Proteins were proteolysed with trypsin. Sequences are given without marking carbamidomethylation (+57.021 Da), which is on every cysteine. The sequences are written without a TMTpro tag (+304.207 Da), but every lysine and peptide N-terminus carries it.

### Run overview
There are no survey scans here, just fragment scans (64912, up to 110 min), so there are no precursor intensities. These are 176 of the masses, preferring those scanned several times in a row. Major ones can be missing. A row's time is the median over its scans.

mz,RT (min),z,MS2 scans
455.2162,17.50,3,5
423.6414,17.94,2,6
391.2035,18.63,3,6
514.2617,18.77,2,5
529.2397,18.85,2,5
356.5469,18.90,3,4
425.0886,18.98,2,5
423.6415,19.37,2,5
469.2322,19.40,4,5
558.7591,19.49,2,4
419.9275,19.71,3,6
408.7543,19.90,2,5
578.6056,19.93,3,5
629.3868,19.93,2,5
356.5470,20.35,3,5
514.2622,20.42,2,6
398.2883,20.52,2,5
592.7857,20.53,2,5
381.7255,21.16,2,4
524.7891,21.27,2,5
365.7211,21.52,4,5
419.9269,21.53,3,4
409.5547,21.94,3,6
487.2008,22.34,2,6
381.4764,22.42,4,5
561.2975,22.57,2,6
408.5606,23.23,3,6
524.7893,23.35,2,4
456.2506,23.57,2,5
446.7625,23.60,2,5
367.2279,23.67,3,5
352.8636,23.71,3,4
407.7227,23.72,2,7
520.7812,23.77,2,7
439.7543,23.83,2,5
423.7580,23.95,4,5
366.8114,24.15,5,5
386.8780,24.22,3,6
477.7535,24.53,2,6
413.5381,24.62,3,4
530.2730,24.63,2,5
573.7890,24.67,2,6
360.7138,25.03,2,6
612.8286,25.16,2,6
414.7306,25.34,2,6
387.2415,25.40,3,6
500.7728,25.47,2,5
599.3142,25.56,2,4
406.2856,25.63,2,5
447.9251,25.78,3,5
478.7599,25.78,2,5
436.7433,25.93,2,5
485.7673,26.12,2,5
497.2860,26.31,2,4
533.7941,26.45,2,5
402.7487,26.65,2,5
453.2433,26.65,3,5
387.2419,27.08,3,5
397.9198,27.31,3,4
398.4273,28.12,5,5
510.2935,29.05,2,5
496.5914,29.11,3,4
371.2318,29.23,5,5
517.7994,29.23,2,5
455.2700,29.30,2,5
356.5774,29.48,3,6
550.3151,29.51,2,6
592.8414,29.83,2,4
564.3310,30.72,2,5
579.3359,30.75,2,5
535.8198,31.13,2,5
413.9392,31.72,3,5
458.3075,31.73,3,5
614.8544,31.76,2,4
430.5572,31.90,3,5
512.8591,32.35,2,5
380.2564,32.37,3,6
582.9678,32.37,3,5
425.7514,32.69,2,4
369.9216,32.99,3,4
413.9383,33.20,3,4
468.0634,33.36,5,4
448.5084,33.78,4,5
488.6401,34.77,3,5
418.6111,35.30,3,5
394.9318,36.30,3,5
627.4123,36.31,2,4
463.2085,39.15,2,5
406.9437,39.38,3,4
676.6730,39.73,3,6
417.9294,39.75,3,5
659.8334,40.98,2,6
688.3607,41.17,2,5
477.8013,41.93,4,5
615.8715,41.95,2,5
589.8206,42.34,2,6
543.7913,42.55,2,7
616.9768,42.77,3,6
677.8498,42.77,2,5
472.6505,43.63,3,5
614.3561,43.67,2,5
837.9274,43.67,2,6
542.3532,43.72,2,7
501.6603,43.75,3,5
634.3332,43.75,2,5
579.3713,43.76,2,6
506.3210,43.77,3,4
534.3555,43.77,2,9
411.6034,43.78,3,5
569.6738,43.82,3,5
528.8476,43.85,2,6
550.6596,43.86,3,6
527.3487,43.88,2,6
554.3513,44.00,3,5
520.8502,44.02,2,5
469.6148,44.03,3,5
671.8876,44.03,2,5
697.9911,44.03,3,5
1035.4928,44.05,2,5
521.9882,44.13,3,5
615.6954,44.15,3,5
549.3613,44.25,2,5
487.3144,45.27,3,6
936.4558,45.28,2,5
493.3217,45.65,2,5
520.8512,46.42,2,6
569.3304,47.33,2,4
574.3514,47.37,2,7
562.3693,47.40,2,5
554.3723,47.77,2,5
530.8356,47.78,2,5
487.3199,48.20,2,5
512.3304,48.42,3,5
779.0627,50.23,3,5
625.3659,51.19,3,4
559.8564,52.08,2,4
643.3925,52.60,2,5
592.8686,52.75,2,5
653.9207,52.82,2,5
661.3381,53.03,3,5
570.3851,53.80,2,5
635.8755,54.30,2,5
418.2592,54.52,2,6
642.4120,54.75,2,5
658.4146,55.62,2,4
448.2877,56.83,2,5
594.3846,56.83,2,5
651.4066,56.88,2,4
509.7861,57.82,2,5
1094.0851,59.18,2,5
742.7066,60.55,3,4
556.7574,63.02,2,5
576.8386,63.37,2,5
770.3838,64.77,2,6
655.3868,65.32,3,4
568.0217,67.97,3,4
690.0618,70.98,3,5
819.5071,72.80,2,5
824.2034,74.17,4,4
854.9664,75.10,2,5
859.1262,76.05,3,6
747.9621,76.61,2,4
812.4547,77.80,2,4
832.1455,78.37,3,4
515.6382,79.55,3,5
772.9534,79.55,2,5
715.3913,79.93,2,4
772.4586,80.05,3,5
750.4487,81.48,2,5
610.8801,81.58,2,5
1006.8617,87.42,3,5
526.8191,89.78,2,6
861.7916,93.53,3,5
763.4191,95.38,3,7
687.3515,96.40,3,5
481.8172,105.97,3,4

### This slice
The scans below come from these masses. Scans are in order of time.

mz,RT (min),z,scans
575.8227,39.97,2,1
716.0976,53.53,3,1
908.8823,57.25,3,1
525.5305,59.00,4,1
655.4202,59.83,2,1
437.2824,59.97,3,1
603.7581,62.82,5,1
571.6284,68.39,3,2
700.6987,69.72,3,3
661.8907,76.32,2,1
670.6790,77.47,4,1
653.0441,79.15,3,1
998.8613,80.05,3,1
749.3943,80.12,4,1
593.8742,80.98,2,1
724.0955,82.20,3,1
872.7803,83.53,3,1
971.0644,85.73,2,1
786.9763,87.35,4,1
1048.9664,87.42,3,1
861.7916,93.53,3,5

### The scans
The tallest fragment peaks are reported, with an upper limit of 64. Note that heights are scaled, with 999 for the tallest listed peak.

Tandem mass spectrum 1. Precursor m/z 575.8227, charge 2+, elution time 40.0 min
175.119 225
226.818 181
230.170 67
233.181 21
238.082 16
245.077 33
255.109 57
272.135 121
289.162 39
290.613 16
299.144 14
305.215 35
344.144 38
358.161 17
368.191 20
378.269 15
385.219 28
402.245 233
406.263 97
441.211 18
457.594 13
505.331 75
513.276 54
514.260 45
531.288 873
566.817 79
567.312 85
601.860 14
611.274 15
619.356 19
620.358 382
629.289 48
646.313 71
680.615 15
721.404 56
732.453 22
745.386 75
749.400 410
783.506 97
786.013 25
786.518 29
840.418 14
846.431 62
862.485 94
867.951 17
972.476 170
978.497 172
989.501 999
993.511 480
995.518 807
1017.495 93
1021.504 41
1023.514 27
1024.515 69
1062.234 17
Top hit: TVDELNR
Match confidence: high
Labelled peaks: y1 +R at 175.12, y2 +N at 289.16, y3 +L at 402.25, y4 +E at 531.29, y5 +D at 646.31, y6 +V at 745.39, b1 +T at 406.26, b2 +V at 505.33, b3 +D at 620.36, b4 +E at 749.40, b5 +L at 862.49, y2-NH3 at 272.14, y3-NH3 at 385.22, y4-H2O at 513.28, y4-NH3 at 514.26, y5-NH3 at 629.29, a1 at 378.27, a4 at 721.40, parent-H2O++ at 566.82, parent-NH3++ at 567.31, int DE at 245.08, int VDE at 344.14, int DEL at 358.16, intact tag at 305.22

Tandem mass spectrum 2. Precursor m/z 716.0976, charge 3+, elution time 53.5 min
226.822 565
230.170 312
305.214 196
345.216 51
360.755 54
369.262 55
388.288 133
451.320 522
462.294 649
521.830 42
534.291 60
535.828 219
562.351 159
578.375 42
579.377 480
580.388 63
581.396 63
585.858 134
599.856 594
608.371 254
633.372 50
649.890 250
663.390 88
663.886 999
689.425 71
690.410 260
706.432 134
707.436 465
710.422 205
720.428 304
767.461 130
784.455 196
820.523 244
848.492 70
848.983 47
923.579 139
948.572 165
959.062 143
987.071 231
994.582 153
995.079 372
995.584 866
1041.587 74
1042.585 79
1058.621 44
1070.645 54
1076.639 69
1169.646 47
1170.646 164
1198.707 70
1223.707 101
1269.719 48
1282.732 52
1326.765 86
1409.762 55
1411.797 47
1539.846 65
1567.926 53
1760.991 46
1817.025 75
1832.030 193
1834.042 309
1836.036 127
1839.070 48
Top hit: KADFQQIQQK
Match confidence: high
Labelled peaks: y1 +K at 451.32, y2 +Q at 579.38, y3 +Q at 707.44, y4 +I at 820.52, y5 +Q at 948.57, y6 +Q at 1076.64, y7 +F at 1223.71, y9 +AD at 1409.76, b1++ +K at 369.26, b3 +AD at 923.58, b3++ at 462.29, b4 +F at 1070.65, b4++ at 535.83, b5 +Q at 1198.71, b5++ at 599.86, b6 +Q at 1326.77, b6++ at 663.89, b7++ +I at 720.43, b8++ +Q at 784.46, b9++ +Q at 848.49, y2-NH3 at 562.35, y3-H2O at 689.43, y3-NH3 at 690.41, parent-NH3+++ at 710.42, intact tag at 305.21

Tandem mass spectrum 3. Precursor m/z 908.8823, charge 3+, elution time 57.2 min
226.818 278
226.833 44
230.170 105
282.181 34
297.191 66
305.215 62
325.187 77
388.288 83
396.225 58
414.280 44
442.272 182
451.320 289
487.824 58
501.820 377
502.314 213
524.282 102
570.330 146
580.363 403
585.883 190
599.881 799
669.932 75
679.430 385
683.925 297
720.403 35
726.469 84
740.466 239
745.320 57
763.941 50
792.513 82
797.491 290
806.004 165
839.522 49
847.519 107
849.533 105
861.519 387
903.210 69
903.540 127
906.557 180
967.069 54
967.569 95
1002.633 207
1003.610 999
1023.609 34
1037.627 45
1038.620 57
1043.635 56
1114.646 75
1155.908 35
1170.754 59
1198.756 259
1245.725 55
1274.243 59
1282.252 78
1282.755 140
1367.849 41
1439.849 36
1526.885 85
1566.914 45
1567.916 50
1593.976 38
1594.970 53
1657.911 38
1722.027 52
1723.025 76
Top hit: HQKPVPALNQPGGIVEK
Match confidence: high
Labelled peaks: y1 +K at 451.32, y2 +E at 580.36, y3 +V at 679.43, y4 +I at 792.51, y5 +G at 849.53, y6 +G at 906.56, y7 +P at 1003.61, y7++ at 502.31, y12 at 1526.89, y12++ at 763.94, b1 +H at 442.27, b2 +Q at 570.33, b3 +K at 1002.63, b3++ at 501.82, b5 +PV at 1198.76, b5++ at 599.88, b7++ +PA at 683.93, b8++ +L at 740.47, b9 +N at 1593.98, b9++ at 797.49, b10 +Q at 1722.03, b10++ at 861.52, b13++ +PGG at 967.07, b14++ +I at 1023.61, y8-NH3 at 1114.65, a1 at 414.28, a5 at 1170.75, parent-NH3+++ at 903.21, int PAL at 282.18, int PGGI at 325.19, int PALN at 396.23, int PALNQ at 524.28, intact tag at 305.22, parent-NH3+++ M+1 at 903.54, b13++ M+1 at 967.57, b9 M+1 at 1594.97, b10 M+1 at 1723.03

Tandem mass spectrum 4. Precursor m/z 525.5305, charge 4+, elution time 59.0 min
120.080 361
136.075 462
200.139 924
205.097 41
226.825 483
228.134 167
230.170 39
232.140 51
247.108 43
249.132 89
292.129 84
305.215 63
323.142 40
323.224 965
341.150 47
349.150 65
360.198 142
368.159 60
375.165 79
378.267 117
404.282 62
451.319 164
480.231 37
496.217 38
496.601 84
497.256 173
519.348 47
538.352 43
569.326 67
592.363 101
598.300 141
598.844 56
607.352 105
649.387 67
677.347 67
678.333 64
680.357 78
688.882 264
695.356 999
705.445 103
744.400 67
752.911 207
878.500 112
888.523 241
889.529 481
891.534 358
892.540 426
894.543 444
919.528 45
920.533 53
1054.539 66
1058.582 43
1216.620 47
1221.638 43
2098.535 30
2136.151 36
Top hit: NIFGYQYTIPTHQGR
Match confidence: fairly high
Labelled peaks: y2 +GR at 232.14, y3 +Q at 360.20, y4 +H at 497.26, y4++ at 249.13, y5 +T at 598.30, y6 +P at 695.36, y4-NH3 at 480.23, y6-H2O at 677.35, y6-NH3 at 678.33, y9-H2O at 1054.54, int GYQ at 349.15, int FGY at 368.16, int FGYQ at 496.22, imm. F at 120.08, imm. Y at 136.08, intact tag at 305.22

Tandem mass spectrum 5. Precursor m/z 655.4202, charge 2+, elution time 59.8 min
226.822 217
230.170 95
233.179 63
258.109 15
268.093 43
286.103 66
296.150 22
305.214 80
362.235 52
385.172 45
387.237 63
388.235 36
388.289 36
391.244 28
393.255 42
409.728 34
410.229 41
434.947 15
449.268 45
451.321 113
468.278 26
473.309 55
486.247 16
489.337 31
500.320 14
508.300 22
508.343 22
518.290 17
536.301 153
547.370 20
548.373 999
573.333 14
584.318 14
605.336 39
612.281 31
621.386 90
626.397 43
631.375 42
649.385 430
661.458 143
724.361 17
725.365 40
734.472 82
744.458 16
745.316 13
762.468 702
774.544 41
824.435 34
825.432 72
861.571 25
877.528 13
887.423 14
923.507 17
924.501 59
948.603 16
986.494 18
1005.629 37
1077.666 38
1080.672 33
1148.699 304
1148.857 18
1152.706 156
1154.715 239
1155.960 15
Top hit: GSSLLPK
Match confidence: high
Labelled peaks: y1 +K at 451.32, y2 +P at 548.37, y3 +L at 661.46, y4 +L at 774.54, y5 +S at 861.57, y6 +S at 948.60, b1 +G at 362.24, b2 +S at 449.27, b3 +S at 536.30, b4 +L at 649.39, b5 +L at 762.47, b3-H2O at 518.29, b4-H2O at 631.38, b5-H2O at 744.46, a3 at 508.30, a4 at 621.39, a5 at 734.47, intact tag at 305.21

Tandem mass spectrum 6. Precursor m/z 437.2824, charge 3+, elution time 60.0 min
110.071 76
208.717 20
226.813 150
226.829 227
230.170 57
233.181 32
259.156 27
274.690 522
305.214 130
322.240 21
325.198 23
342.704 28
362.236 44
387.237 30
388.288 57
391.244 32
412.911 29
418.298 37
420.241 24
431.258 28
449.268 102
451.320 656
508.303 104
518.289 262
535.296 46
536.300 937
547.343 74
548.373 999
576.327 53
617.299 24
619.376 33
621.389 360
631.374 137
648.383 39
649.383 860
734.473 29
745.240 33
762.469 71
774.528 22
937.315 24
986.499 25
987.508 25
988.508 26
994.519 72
The same neutral mass as scan 5, in a different charge state and at about the same time. Recurring here: scan 5's b1, b2, b3, b4, b5, y1 and y2.
Top hit: GSSLLPK
Match confidence: high
Labelled peaks: y1 +K at 451.32, y2 +P at 548.37, y2++ at 274.69, b1 +G at 362.24, b2 +S at 449.27, b3 +S at 536.30, b4 +L at 649.38, b5 +L at 762.47, b2-H2O at 431.26, b3-H2O at 518.29, b4-H2O at 631.37, a3 at 508.30, a4 at 621.39, a5 at 734.47, intact tag at 305.21

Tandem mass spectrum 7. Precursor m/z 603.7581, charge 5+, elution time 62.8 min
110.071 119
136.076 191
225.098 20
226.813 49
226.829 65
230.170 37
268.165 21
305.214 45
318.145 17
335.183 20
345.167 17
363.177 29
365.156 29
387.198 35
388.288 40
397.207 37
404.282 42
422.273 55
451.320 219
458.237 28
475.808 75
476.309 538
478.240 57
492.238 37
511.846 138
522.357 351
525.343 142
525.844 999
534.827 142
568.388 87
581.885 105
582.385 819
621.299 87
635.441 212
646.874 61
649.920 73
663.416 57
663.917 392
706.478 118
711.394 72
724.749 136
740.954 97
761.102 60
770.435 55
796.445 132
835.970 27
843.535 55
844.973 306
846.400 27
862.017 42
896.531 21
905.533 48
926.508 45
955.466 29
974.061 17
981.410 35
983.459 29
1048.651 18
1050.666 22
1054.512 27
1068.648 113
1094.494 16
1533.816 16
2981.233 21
Top hit: VDKVIYPGLESHPQHALAK
Match confidence: high
Labelled peaks: y1 +K at 451.32, y2 +A at 522.36, y3 +L at 635.44, y4 +A at 706.48, y5 +H at 843.54, y5++ at 422.27, y7 +PQ at 1068.65, y7++ at 534.83, y9++ +SH at 646.87, y10++ +E at 711.39, y12++ +GL at 796.45, y13++ +P at 844.97, y14++ +Y at 926.51, b1 +V at 404.28, b3++ +DK at 476.31, b4++ +V at 525.84, b5++ +I at 582.39, b6++ +Y at 663.92, b8++ +PG at 740.95, b10++ +LE at 862.02, b11++ +S at 905.53, b12++ +H at 974.06, b14+++ +PQ at 724.75, b15+++ +H at 770.44, y13-H2O++ at 835.97, b11-H2O++ at 896.53, int SH at 225.10, int PGL at 268.17, int YPG at 318.15, int HPQ at 363.18, int PGLE at 397.21, int PGLESH at 621.30, imm. H at 110.07, imm. Y at 136.08, intact tag at 305.21

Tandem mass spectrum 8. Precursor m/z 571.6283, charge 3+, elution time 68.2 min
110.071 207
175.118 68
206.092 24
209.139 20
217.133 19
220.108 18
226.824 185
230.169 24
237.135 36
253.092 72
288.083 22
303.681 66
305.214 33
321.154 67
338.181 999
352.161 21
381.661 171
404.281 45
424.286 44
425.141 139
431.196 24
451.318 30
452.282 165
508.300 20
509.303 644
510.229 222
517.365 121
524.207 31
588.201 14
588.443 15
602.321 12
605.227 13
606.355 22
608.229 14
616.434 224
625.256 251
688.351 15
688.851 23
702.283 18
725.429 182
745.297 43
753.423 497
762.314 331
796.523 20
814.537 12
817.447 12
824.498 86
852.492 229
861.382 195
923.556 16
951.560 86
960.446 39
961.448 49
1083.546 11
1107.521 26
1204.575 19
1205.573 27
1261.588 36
Top hit: FGPFVVHDGDYR
Match confidence: high
Labelled peaks: y1 +R at 175.12, y2 +Y at 338.18, y4 +GD at 510.23, y5 +D at 625.26, y6 +H at 762.31, y6++ at 381.66, y7 +V at 861.38, y7++ at 431.20, y8 +V at 960.45, y9 +F at 1107.52, y10 +P at 1204.58, y11 +G at 1261.59, b1 +F at 452.28, b2 +G at 509.30, b3 +P at 606.36, b4 +F at 753.42, b5 +V at 852.49, b6 +V at 951.56, b8++ +HD at 602.32, b10++ +GD at 688.35, y2-NH3 at 321.15, y5-NH3 at 608.23, a1 at 424.29, a4 at 725.43, a5 at 824.50, int VH-CO at 209.14, int VH at 237.14, int HD at 253.09, int DGD at 288.08, int VHD at 352.16, int HDGD at 425.14, imm. H at 110.07, intact tag at 305.21, b10++ M+1 at 688.85, y10 M+1 at 1205.57

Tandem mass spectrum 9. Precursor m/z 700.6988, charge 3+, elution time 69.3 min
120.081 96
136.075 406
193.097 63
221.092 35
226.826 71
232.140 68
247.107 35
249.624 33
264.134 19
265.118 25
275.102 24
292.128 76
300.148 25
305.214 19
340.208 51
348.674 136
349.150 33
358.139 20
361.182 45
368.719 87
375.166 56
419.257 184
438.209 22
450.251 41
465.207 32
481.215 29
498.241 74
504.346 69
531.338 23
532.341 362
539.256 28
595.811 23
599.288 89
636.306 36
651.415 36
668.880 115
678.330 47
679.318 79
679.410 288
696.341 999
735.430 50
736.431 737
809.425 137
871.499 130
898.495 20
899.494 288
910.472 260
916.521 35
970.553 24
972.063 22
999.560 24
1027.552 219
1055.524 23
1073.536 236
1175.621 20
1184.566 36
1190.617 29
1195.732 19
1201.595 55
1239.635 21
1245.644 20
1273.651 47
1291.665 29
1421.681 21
Relative to scan 4, this peptide measures about 0.98 Da heavier. The peaks in common include that scan's y2. Moved by the same mass, divided by the ion's charge: scan 4's y3 to 361.18, y4 to 498.24, y4++ to 249.62, y5 to 599.29, y6 to 696.34.
Top hit: NIFGYQYTIPTHQ[+0.9840]GR
Match confidence: high
Labelled peaks: y2 +GR at 232.14, y3 +Q[+0.9840] at 361.18, y4 +H at 498.24, y4++ at 249.62, y5 +T at 599.29, y5++ at 300.15, y6 +P at 696.34, y6++ at 348.67, y7 +I at 809.43, y8 +T at 910.47, y9 +Y at 1073.54, y10 +Q at 1201.60, y12 +GY at 1421.68, b1 +N at 419.26, b2 +I at 532.34, b3 +F at 679.41, b4 +G at 736.43, b5 +Y at 899.49, b6 +Q at 1027.55, b7 +Y at 1190.62, b8 +T at 1291.67, y4-NH3 at 481.22, y6-H2O at 678.33, y6-NH3 at 679.32, y9-H2O at 1055.52, y10-NH3 at 1184.57, b8-H2O at 1273.65, a2 at 504.35, a3 at 651.42, a5 at 871.50, a6 at 999.56, int GY-CO at 193.10, int GY at 221.09, int YT-H2O at 247.11, int YQ-CO at 264.13, int YT at 265.12, int YQ at 292.13, int GYQ at 349.15, int PTHQ[+0.9840] at 465.21, imm. F at 120.08, imm. Y at 136.08, intact tag at 305.21

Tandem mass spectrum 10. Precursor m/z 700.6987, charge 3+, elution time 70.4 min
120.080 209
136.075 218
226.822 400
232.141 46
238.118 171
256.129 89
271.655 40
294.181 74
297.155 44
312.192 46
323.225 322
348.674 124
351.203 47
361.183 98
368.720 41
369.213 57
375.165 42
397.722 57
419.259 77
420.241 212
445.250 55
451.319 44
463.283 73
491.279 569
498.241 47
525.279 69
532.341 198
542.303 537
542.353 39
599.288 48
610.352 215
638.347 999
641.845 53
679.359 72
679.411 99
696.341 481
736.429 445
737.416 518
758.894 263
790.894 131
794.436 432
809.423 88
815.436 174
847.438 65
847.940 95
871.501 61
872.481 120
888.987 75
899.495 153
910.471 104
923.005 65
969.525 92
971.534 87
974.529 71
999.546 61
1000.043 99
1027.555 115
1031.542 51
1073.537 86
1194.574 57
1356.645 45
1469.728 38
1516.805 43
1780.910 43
The same precursor as scan 9. Recurring here: that scan's y3, y4, y5, y6, y6++, y7, y8 and y9.
Top hit: NIFGYQYTIPTHQ[+0.9840]GR
Match confidence: high
Labelled peaks: y2 +GR at 232.14, y3 +Q[+0.9840] at 361.18, y4 +H at 498.24, y5 +T at 599.29, y6 +P at 696.34, y6++ at 348.67, y7 +I at 809.42, y8 +T at 910.47, y9 +Y at 1073.54, b1 +N at 419.26, b2 +I at 532.34, b3 +F at 679.41, b4 +G at 736.43, b5 +Y at 899.50, b6 +Q at 1027.56, a5 at 871.50, int TIP-H2O at 294.18, int TIP at 312.19, imm. F at 120.08, imm. Y at 136.08

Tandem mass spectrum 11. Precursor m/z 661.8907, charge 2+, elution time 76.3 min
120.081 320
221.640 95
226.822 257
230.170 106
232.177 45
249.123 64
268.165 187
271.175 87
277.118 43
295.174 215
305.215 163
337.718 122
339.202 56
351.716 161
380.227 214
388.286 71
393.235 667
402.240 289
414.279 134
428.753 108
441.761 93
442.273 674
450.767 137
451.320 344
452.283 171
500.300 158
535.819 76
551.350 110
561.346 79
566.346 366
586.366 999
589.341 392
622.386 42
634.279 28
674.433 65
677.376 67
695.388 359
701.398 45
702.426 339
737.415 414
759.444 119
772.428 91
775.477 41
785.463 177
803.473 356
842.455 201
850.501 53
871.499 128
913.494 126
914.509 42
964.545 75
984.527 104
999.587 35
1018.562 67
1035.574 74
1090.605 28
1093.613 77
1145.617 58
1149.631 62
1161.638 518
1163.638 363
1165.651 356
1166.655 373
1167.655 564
Top hit: FVADIGGALR
Match confidence: high
Labelled peaks: y6 at 586.37, y7 +D at 701.40, y8 +A at 772.43, y9 +V at 871.50, b1 +F at 452.28, b2 +V at 551.35, b3 +A at 622.39, b4 +D at 737.42, b5 +I at 850.50, b7 +GG at 964.55, b8 +A at 1035.57, y2-NH3 at 271.18, imm. F at 120.08, intact tag at 305.22
Probable second peptide in the scan: HFLTPVAAFEDK, charge 3, m/z 661.71; its peaks: y1 at 451.32, y2 at 566.35, b2 at 589.34, y3 at 695.39, b3 at 702.43, b4 at 803.47, y4 at 842.46, y5 at 913.49, y6 at 984.53, b6 at 999.59

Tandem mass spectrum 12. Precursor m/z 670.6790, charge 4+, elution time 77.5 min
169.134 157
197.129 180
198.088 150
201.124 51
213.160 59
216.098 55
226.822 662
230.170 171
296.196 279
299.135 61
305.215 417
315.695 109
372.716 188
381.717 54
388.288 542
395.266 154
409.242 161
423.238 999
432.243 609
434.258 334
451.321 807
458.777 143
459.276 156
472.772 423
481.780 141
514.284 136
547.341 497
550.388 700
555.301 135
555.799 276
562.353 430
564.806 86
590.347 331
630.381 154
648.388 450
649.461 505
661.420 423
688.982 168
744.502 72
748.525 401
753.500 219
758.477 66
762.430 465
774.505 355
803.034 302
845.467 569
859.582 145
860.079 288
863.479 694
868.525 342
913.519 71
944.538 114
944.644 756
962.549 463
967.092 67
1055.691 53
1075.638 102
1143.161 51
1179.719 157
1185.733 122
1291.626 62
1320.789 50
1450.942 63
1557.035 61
Top hit: EITNTVIVEKPVVVVK
Match confidence: high
Labelled peaks: y1 +K at 451.32, y2 +V at 550.39, y3 +V at 649.46, y4 +V at 748.53, y6 +PV at 944.64, y7++ +K at 688.98, y8++ +E at 753.50, y9++ +V at 803.03, y10++ +I at 859.58, b1 +E at 434.26, b2 +I at 547.34, b3 +T at 648.39, b4 +N at 762.43, b5 +T at 863.48, b6 +V at 962.55, b7 +I at 1075.64, b10++ +VEK at 868.53, y8-H2O++ at 744.50, b3-H2O at 630.38, b5-H2O at 845.47, b6-H2O at 944.54, int PV-CO at 169.13, int PV at 197.13, int TN-H2O at 198.09, int TV at 201.12, int VI at 213.16, int TN at 216.10, int PVV at 296.20, int PVVV at 395.27, int EK at 562.35, int VEK at 661.42, int VEKP at 758.48, int IVEK at 774.51, intact tag at 305.22, y10++ M+1 at 860.08

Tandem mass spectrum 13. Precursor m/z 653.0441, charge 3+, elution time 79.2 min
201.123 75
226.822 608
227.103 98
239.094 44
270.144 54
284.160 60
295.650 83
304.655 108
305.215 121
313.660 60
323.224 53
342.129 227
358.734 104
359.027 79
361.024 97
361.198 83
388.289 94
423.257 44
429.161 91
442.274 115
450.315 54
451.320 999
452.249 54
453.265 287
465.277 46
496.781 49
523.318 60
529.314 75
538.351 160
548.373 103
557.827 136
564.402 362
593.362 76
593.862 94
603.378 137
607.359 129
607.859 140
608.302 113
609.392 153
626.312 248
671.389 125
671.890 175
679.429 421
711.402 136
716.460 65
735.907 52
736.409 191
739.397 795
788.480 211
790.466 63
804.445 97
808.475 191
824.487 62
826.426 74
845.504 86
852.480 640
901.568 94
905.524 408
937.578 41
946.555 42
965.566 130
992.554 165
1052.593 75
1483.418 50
Top hit: M[+15.9949]SSLLISPEDLK
Match confidence: high
Labelled peaks: y1 +K at 451.32, y2 +L at 564.40, y3 +D at 679.43, y4 +E at 808.48, y5 +P at 905.52, y5++ at 453.27, y6 +S at 992.55, y6++ at 496.78, b1 +M[+15.9949] at 452.25, b3 +SS at 626.31, b4 +L at 739.40, b5 +L at 852.48, b6 +I at 965.57, b7 +S at 1052.59, y4-H2O at 790.47, b3-H2O at 608.30, b5-CH4SO at 788.48, b6-CH4SO at 901.57, a4 at 711.40, a5 at 824.49, int SL at 201.12, int PE at 227.10, int PED at 342.13, int SPED at 429.16, intact tag at 305.22

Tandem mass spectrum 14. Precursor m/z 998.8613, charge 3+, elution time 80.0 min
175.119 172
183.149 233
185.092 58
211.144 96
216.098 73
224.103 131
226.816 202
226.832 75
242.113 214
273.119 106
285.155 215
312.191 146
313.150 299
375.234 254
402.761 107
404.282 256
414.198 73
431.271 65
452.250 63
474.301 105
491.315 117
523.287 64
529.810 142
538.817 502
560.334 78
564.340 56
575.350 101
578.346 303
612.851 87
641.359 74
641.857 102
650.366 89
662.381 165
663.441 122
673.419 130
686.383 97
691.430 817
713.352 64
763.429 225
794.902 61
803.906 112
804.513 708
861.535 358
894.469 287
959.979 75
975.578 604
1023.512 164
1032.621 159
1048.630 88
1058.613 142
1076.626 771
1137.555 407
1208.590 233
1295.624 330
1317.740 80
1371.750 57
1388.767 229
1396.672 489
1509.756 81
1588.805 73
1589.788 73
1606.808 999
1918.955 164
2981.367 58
Top hit: VSSLLGNTPSGAPITSANEMTSTVTVR
Match confidence: high
Labelled peaks: y1 +R at 175.12, y3 +TV at 375.23, y4 +V at 474.30, y5 +T at 575.35, y6 +S at 662.38, y7 +T at 763.43, y8 +M at 894.47, y9 +E at 1023.51, y10 +N at 1137.56, y11 +A at 1208.59, y12 +S at 1295.62, y13 +T at 1396.67, y14 +I at 1509.76, y15 +P at 1606.81, y15++ at 803.91, y19 at 1918.96, y19++ at 959.98, b1 +V at 404.28, b2 +S at 491.32, b3 +S at 578.35, b4 +L at 691.43, b5 +L at 804.51, b6 +G at 861.54, b7 +N at 975.58, b8 +T at 1076.63, b11 +PSG at 1317.74, b12 +A at 1388.77, y15-H2O at 1588.81, y15-NH3 at 1589.79, y15-H2O++ at 794.90, b3-H2O at 560.33, b4-H2O at 673.42, b8-H2O at 1058.61, b12-NH3 at 1371.75, a8 at 1048.63, int PI-CO at 183.15, int PS at 185.09, int PI at 211.14, int NT at 216.10, int PSG-H2O at 224.10, int PSG at 242.11, int GNT at 273.12, int LGN at 285.16, int PIT at 312.19, int NTP at 313.15, int PSGAPI at 523.29

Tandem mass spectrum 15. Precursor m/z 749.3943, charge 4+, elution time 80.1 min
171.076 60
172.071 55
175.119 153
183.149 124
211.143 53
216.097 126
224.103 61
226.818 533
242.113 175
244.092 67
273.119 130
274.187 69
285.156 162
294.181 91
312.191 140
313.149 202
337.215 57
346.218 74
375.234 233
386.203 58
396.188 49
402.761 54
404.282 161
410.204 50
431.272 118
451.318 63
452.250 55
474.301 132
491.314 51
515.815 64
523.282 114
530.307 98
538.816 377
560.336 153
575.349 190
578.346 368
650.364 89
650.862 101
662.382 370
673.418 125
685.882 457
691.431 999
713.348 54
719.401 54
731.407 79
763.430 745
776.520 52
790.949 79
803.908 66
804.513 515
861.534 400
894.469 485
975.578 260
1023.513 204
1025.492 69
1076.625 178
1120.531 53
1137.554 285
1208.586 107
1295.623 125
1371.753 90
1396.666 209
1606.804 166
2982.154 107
Same neutral mass as scan 14, in a different charge state and at about the same time. The peaks in common include that scan's y8, y9, y10, y11, y12, y13, y15 and y15++.
Top hit: VSSLLGNTPSGAPITSANEMTSTVTVR
Match confidence: fairly high
Labelled peaks: y1 +R at 175.12, y2 +V at 274.19, y3 +T at 375.23, y4 +V at 474.30, y5 +T at 575.35, y6 +S at 662.38, y7 +T at 763.43, y8 +M at 894.47, y9 +E at 1023.51, y10 +N at 1137.55, y11 +A at 1208.59, y12 +S at 1295.62, y13 +T at 1396.67, y15 +PI at 1606.80, y15++ at 803.91, b1 +V at 404.28, b2 +S at 491.31, b3 +S at 578.35, b4 +L at 691.43, b5 +L at 804.51, b6 +G at 861.53, b7 +N at 975.58, b8 +T at 1076.63, y10-NH3 at 1120.53, b3-H2O at 560.34, b4-H2O at 673.42, a5 at 776.52, int GN at 172.07, int PI-CO at 183.15, int PI at 211.14, int NT at 216.10, int PSG-H2O at 224.10, int PSG at 242.11, int NE at 244.09, int GNT at 273.12, int LGN at 285.16, int PIT-H2O at 294.18, int PIT at 312.19, int NTP at 313.15, int LGNT at 386.20, int PSGAP at 410.20, int PSGAPI at 523.28

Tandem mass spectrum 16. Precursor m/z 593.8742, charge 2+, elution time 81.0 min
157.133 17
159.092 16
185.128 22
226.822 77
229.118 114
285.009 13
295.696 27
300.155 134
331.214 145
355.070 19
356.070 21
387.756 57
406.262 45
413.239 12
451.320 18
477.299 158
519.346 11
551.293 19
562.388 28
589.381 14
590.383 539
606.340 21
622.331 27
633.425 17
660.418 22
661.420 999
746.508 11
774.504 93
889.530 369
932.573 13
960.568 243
Top hit: not identified

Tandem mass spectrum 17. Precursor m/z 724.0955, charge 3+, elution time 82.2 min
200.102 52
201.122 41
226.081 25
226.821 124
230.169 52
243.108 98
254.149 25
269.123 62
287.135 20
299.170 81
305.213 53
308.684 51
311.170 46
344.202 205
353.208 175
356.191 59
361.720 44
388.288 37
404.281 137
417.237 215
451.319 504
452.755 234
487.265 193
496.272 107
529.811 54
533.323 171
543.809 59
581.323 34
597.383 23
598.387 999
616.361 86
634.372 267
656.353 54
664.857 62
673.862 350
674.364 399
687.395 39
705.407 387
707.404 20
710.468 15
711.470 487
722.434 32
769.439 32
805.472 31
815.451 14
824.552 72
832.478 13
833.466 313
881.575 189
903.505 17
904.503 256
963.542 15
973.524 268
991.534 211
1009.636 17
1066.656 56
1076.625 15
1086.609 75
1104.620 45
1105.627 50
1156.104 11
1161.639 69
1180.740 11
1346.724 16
Top hit: VETAQASLGQGLIFK
Match confidence: high
Labelled peaks: y1 +K at 451.32, y2 +F at 598.39, y3 +I at 711.47, y4 +L at 824.55, y5 +G at 881.58, y6 +Q at 1009.64, y7 +G at 1066.66, b1 +V at 404.28, b2 +E at 533.32, b3 +T at 634.37, b4 +A at 705.41, b5 +Q at 833.47, b6 +A at 904.50, b7 +S at 991.53, b8 +L at 1104.62, b9 +G at 1161.64, b11 +QG at 1346.72, b3-H2O at 616.36, b4-H2O at 687.40, b5-H2O at 815.45, b7-H2O at 973.52, b8-H2O at 1086.61, a5 at 805.47, a7 at 963.54, a8 at 1076.63, int AQ at 200.10, int SL at 201.12, int GQG at 243.11, int QAS-H2O at 269.12, int QAS at 287.14, int LGQ at 299.17, int LGQG at 356.19, intact tag at 305.21, b8 M+1 at 1105.63

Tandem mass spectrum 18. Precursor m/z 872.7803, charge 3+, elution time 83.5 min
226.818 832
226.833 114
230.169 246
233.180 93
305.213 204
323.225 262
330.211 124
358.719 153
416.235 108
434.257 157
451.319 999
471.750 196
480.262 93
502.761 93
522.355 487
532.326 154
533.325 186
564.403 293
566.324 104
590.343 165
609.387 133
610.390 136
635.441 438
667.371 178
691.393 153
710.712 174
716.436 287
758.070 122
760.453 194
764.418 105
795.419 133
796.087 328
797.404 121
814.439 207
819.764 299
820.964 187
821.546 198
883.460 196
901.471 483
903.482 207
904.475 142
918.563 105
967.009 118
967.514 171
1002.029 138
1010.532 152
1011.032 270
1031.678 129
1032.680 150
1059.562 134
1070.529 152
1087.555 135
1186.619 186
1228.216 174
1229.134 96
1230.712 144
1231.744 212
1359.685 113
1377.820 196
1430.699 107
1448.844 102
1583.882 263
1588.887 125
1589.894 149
Top hit: NFTFSWVAGDLDQN[+0.9840]GHAK
Match confidence: high
Labelled peaks: y1 +K at 451.32, y2 +A at 522.36, y3++ +H at 330.21, y4 +G at 716.44, y4++ at 358.72, y5++ +N[+0.9840] at 416.24, y6++ +Q at 480.26, y10 at 1359.69, b2 +NF at 566.32, b3 +T at 667.37, b4 +F at 814.44, b5 +S at 901.47, b6 +W at 1087.56, b7 +V at 1186.62, y6-NH3++ at 471.75, b5-H2O at 883.46, b6-NH3 at 1070.53, a6 at 1059.56, intact tag at 305.21

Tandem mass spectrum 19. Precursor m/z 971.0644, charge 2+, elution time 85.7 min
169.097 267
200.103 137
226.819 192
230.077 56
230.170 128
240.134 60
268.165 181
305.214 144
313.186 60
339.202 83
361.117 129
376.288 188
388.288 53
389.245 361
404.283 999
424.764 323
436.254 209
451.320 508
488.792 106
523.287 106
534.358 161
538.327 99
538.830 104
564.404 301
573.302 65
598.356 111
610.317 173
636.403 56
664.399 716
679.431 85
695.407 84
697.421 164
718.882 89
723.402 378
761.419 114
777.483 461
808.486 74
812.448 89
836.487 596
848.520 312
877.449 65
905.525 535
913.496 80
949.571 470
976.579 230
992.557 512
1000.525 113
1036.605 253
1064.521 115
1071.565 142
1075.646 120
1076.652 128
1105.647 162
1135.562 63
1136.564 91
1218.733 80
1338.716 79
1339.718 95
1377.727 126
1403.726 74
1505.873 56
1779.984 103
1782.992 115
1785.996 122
Relative to scan 13, this peptide measures about 16.00 Da lighter. Recurring here: that scan's y1, y2, y3, y5 and y6. Moved by the same mass: that scan's b1 to 436.25, b3 to 610.32, b4 to 723.40, b5 to 836.49, b6 to 949.57.
Top hit: MSSLLISPEDLK
Match confidence: high
Labelled peaks: y1 +K at 451.32, y2 +L at 564.40, y3 +D at 679.43, y5 +PE at 905.53, y6 +S at 992.56, y7 +I at 1105.65, y8 +L at 1218.73, y11 +SSL at 1505.87, b1 +M at 436.25, b2 +S at 523.29, b3 +S at 610.32, b4 +L at 723.40, b5 +L at 836.49, b6 +I at 949.57, b7 +S at 1036.61, b10 +PED at 1377.73, a4 at 695.41, intact tag at 305.21
Probable second peptide in the scan: VPYIAQVMNDAPAVASTDYM[+15.9949]K, charge 3, m/z 970.17; its peaks: y2 at 598.36, b3 at 664.40, y3 at 761.42, b4 at 777.48, b5 at 848.52, b6 at 976.58, y6 at 1064.52, b7 at 1075.65, y7 at 1135.56

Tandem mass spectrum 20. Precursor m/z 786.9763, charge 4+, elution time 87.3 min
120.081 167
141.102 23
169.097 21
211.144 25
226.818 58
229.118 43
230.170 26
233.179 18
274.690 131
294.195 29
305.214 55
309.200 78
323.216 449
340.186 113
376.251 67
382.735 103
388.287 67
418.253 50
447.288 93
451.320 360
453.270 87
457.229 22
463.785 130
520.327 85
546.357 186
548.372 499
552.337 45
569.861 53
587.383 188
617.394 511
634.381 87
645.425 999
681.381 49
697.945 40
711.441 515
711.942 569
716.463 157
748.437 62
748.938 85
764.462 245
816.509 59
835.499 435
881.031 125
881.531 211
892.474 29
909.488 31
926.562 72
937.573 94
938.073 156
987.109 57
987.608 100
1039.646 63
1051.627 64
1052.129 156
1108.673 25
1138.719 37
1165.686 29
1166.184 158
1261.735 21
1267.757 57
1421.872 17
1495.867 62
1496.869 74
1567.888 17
Top hit: AAVAFAPGKPLEIVEIDVAPPK
Match confidence: high
Labelled peaks: y1 +K at 451.32, y2 +P at 548.37, y2++ at 274.69, y3 +P at 645.43, y3++ at 323.22, y4 +A at 716.46, b1 +A at 376.25, b2 +A at 447.29, b3 +V at 546.36, b4 +A at 617.39, b5 +F at 764.46, b6 +A at 835.50, b9 +PGK at 1421.87, b9++ at 711.44, b11++ +PL at 816.51, b12++ +E at 881.03, b13++ +I at 937.57, b14++ +V at 987.11, b15++ +E at 1051.63, b17++ +ID at 1165.69, y11-H2O at 1495.87, y11-H2O++ at 748.44, int AP-CO at 141.10, int AP at 169.10, int PL at 211.14, int VE at 229.12, int PLE at 340.19, int PLEI at 453.27, int VEID at 457.23, int PLEIV at 552.34, int PGK at 587.38, int PLEIVE at 681.38, int PGKPLE at 926.56, imm. F at 120.08, intact tag at 305.21, b9++ M+1 at 711.94, y11-H2O++ M+1 at 748.94, b12++ M+1 at 881.53, b13++ M+1 at 938.07, b14++ M+1 at 987.61, b15++ M+1 at 1052.13, y11-H2O M+1 at 1496.87

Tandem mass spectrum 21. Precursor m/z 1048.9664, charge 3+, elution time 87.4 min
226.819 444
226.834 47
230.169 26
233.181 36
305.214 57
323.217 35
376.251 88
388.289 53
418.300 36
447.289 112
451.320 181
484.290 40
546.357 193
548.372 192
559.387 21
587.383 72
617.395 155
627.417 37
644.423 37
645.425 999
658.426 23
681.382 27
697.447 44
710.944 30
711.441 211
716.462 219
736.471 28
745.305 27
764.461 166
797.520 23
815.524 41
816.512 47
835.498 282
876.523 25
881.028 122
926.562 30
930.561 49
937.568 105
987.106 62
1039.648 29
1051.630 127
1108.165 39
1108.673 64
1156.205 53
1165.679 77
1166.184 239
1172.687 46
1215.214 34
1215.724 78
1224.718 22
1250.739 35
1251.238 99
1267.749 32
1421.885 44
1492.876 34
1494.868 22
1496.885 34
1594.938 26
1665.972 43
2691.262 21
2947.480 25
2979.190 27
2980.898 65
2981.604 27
Same neutral mass as scan 20, at another charge and at about the same time. The peaks in common include that scan's b14++, b15++, b17++, y1, y2, y3, y3++ and y4.
Top hit: AAVAFAPGKPLEIVEIDVAPPK
Match confidence: high
Labelled peaks: y1 +K at 451.32, y2 +P at 548.37, y3 +P at 645.43, y3++ at 323.22, y4 +A at 716.46, y5 +V at 815.52, y6 +D at 930.56, y8 +EI at 1172.69, b1 +A at 376.25, b2 +A at 447.29, b3 +V at 546.36, b4 +A at 617.40, b5 +F at 764.46, b6 +A at 835.50, b9 +PGK at 1421.89, b9++ at 711.44, b11++ +PL at 816.51, b12++ +E at 881.03, b13++ +I at 937.57, b14++ +V at 987.11, b15++ +E at 1051.63, b16++ +I at 1108.17, b17++ +D at 1165.68, b18++ +V at 1215.21, b19++ +A at 1250.74, y3-H2O at 627.42, a5 at 736.47, int PGK at 587.38, int PLEIVE at 681.38, int PGKPL at 797.52, int PGKPLE at 926.56, intact tag at 305.21, b16++ M+1 at 1108.67, b18++ M+1 at 1215.72, b19++ M+1 at 1251.24

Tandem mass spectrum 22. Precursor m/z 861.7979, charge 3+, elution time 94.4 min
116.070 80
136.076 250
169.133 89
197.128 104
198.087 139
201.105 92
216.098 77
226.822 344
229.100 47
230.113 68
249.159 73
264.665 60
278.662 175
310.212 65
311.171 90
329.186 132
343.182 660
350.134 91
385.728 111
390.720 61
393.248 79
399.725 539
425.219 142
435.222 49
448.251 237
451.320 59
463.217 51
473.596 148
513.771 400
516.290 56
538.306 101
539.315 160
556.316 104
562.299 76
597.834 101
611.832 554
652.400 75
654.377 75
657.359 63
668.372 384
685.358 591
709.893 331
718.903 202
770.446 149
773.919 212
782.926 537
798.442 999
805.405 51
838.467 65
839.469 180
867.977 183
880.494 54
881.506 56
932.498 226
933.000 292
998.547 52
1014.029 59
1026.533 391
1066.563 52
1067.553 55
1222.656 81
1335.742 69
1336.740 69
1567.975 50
Top hit: GGHEIPMPVITQIGEYLNTIP
Match confidence: high
Labelled peaks: y1 +P at 116.07, b3 +GGH at 556.32, b3++ at 278.66, b4 +E at 685.36, b4++ at 343.18, b5 +I at 798.44, b5++ at 399.73, b6++ +P at 448.25, b7 +M at 1026.53, b7++ at 513.77, b8++ +P at 562.30, b9 +V at 1222.66, b9++ at 611.83, b10 +I at 1335.74, b10++ at 668.37, b11++ +T at 718.90, b12++ +Q at 782.93, b13++ +I at 839.47, b14++ +G at 867.98, b15++ +E at 932.50, b16++ +Y at 1014.03, y5-H2O at 539.32, b3-H2O at 538.31, b5-H2O++ at 390.72, b11-H2O++ at 709.89, b12-H2O++ at 773.92, a4 at 657.36, a5 at 770.45, a7 at 998.55, int PV-CO at 169.13, int PV at 197.13, int NT-H2O at 198.09, int PM-CO at 201.11, int NT at 216.10, int PM at 229.10, int TQ at 230.11, int PVI at 310.21, int GEY at 350.13, int PMPV at 425.22, int IGEY at 463.22, int PVITQI at 652.40, imm. Y at 136.08, b15++ M+1 at 933.00, b10 M+1 at 1336.74

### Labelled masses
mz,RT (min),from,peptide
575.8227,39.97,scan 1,TVDELNR
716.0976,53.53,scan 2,KADFQQIQQK
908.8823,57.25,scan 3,HQKPVPALNQPGGIVEK
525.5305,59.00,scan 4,NIFGYQYTIPTHQGR
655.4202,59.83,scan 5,GSSLLPK
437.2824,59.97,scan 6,GSSLLPK
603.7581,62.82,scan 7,VDKVIYPGLESHPQHALAK
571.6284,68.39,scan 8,FGPFVVHDGDYR
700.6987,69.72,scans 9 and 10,NIFGYQYTIPTHQ[+0.9840]GR
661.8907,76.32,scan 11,FVADIGGALR
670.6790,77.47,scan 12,EITNTVIVEKPVVVVK
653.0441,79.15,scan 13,M[+15.9949]SSLLISPEDLK
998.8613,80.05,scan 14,VSSLLGNTPSGAPITSANEMTSTVTVR
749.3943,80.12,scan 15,VSSLLGNTPSGAPITSANEMTSTVTVR
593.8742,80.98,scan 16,no label
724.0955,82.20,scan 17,VETAQASLGQGLIFK
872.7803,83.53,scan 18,NFTFSWVAGDLDQN[+0.9840]GHAK
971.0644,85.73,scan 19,MSSLLISPEDLK
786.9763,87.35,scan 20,AAVAFAPGKPLEIVEIDVAPPK
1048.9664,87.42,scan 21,AAVAFAPGKPLEIVEIDVAPPK
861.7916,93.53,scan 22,GGHEIPMPVITQIGEYLNTIP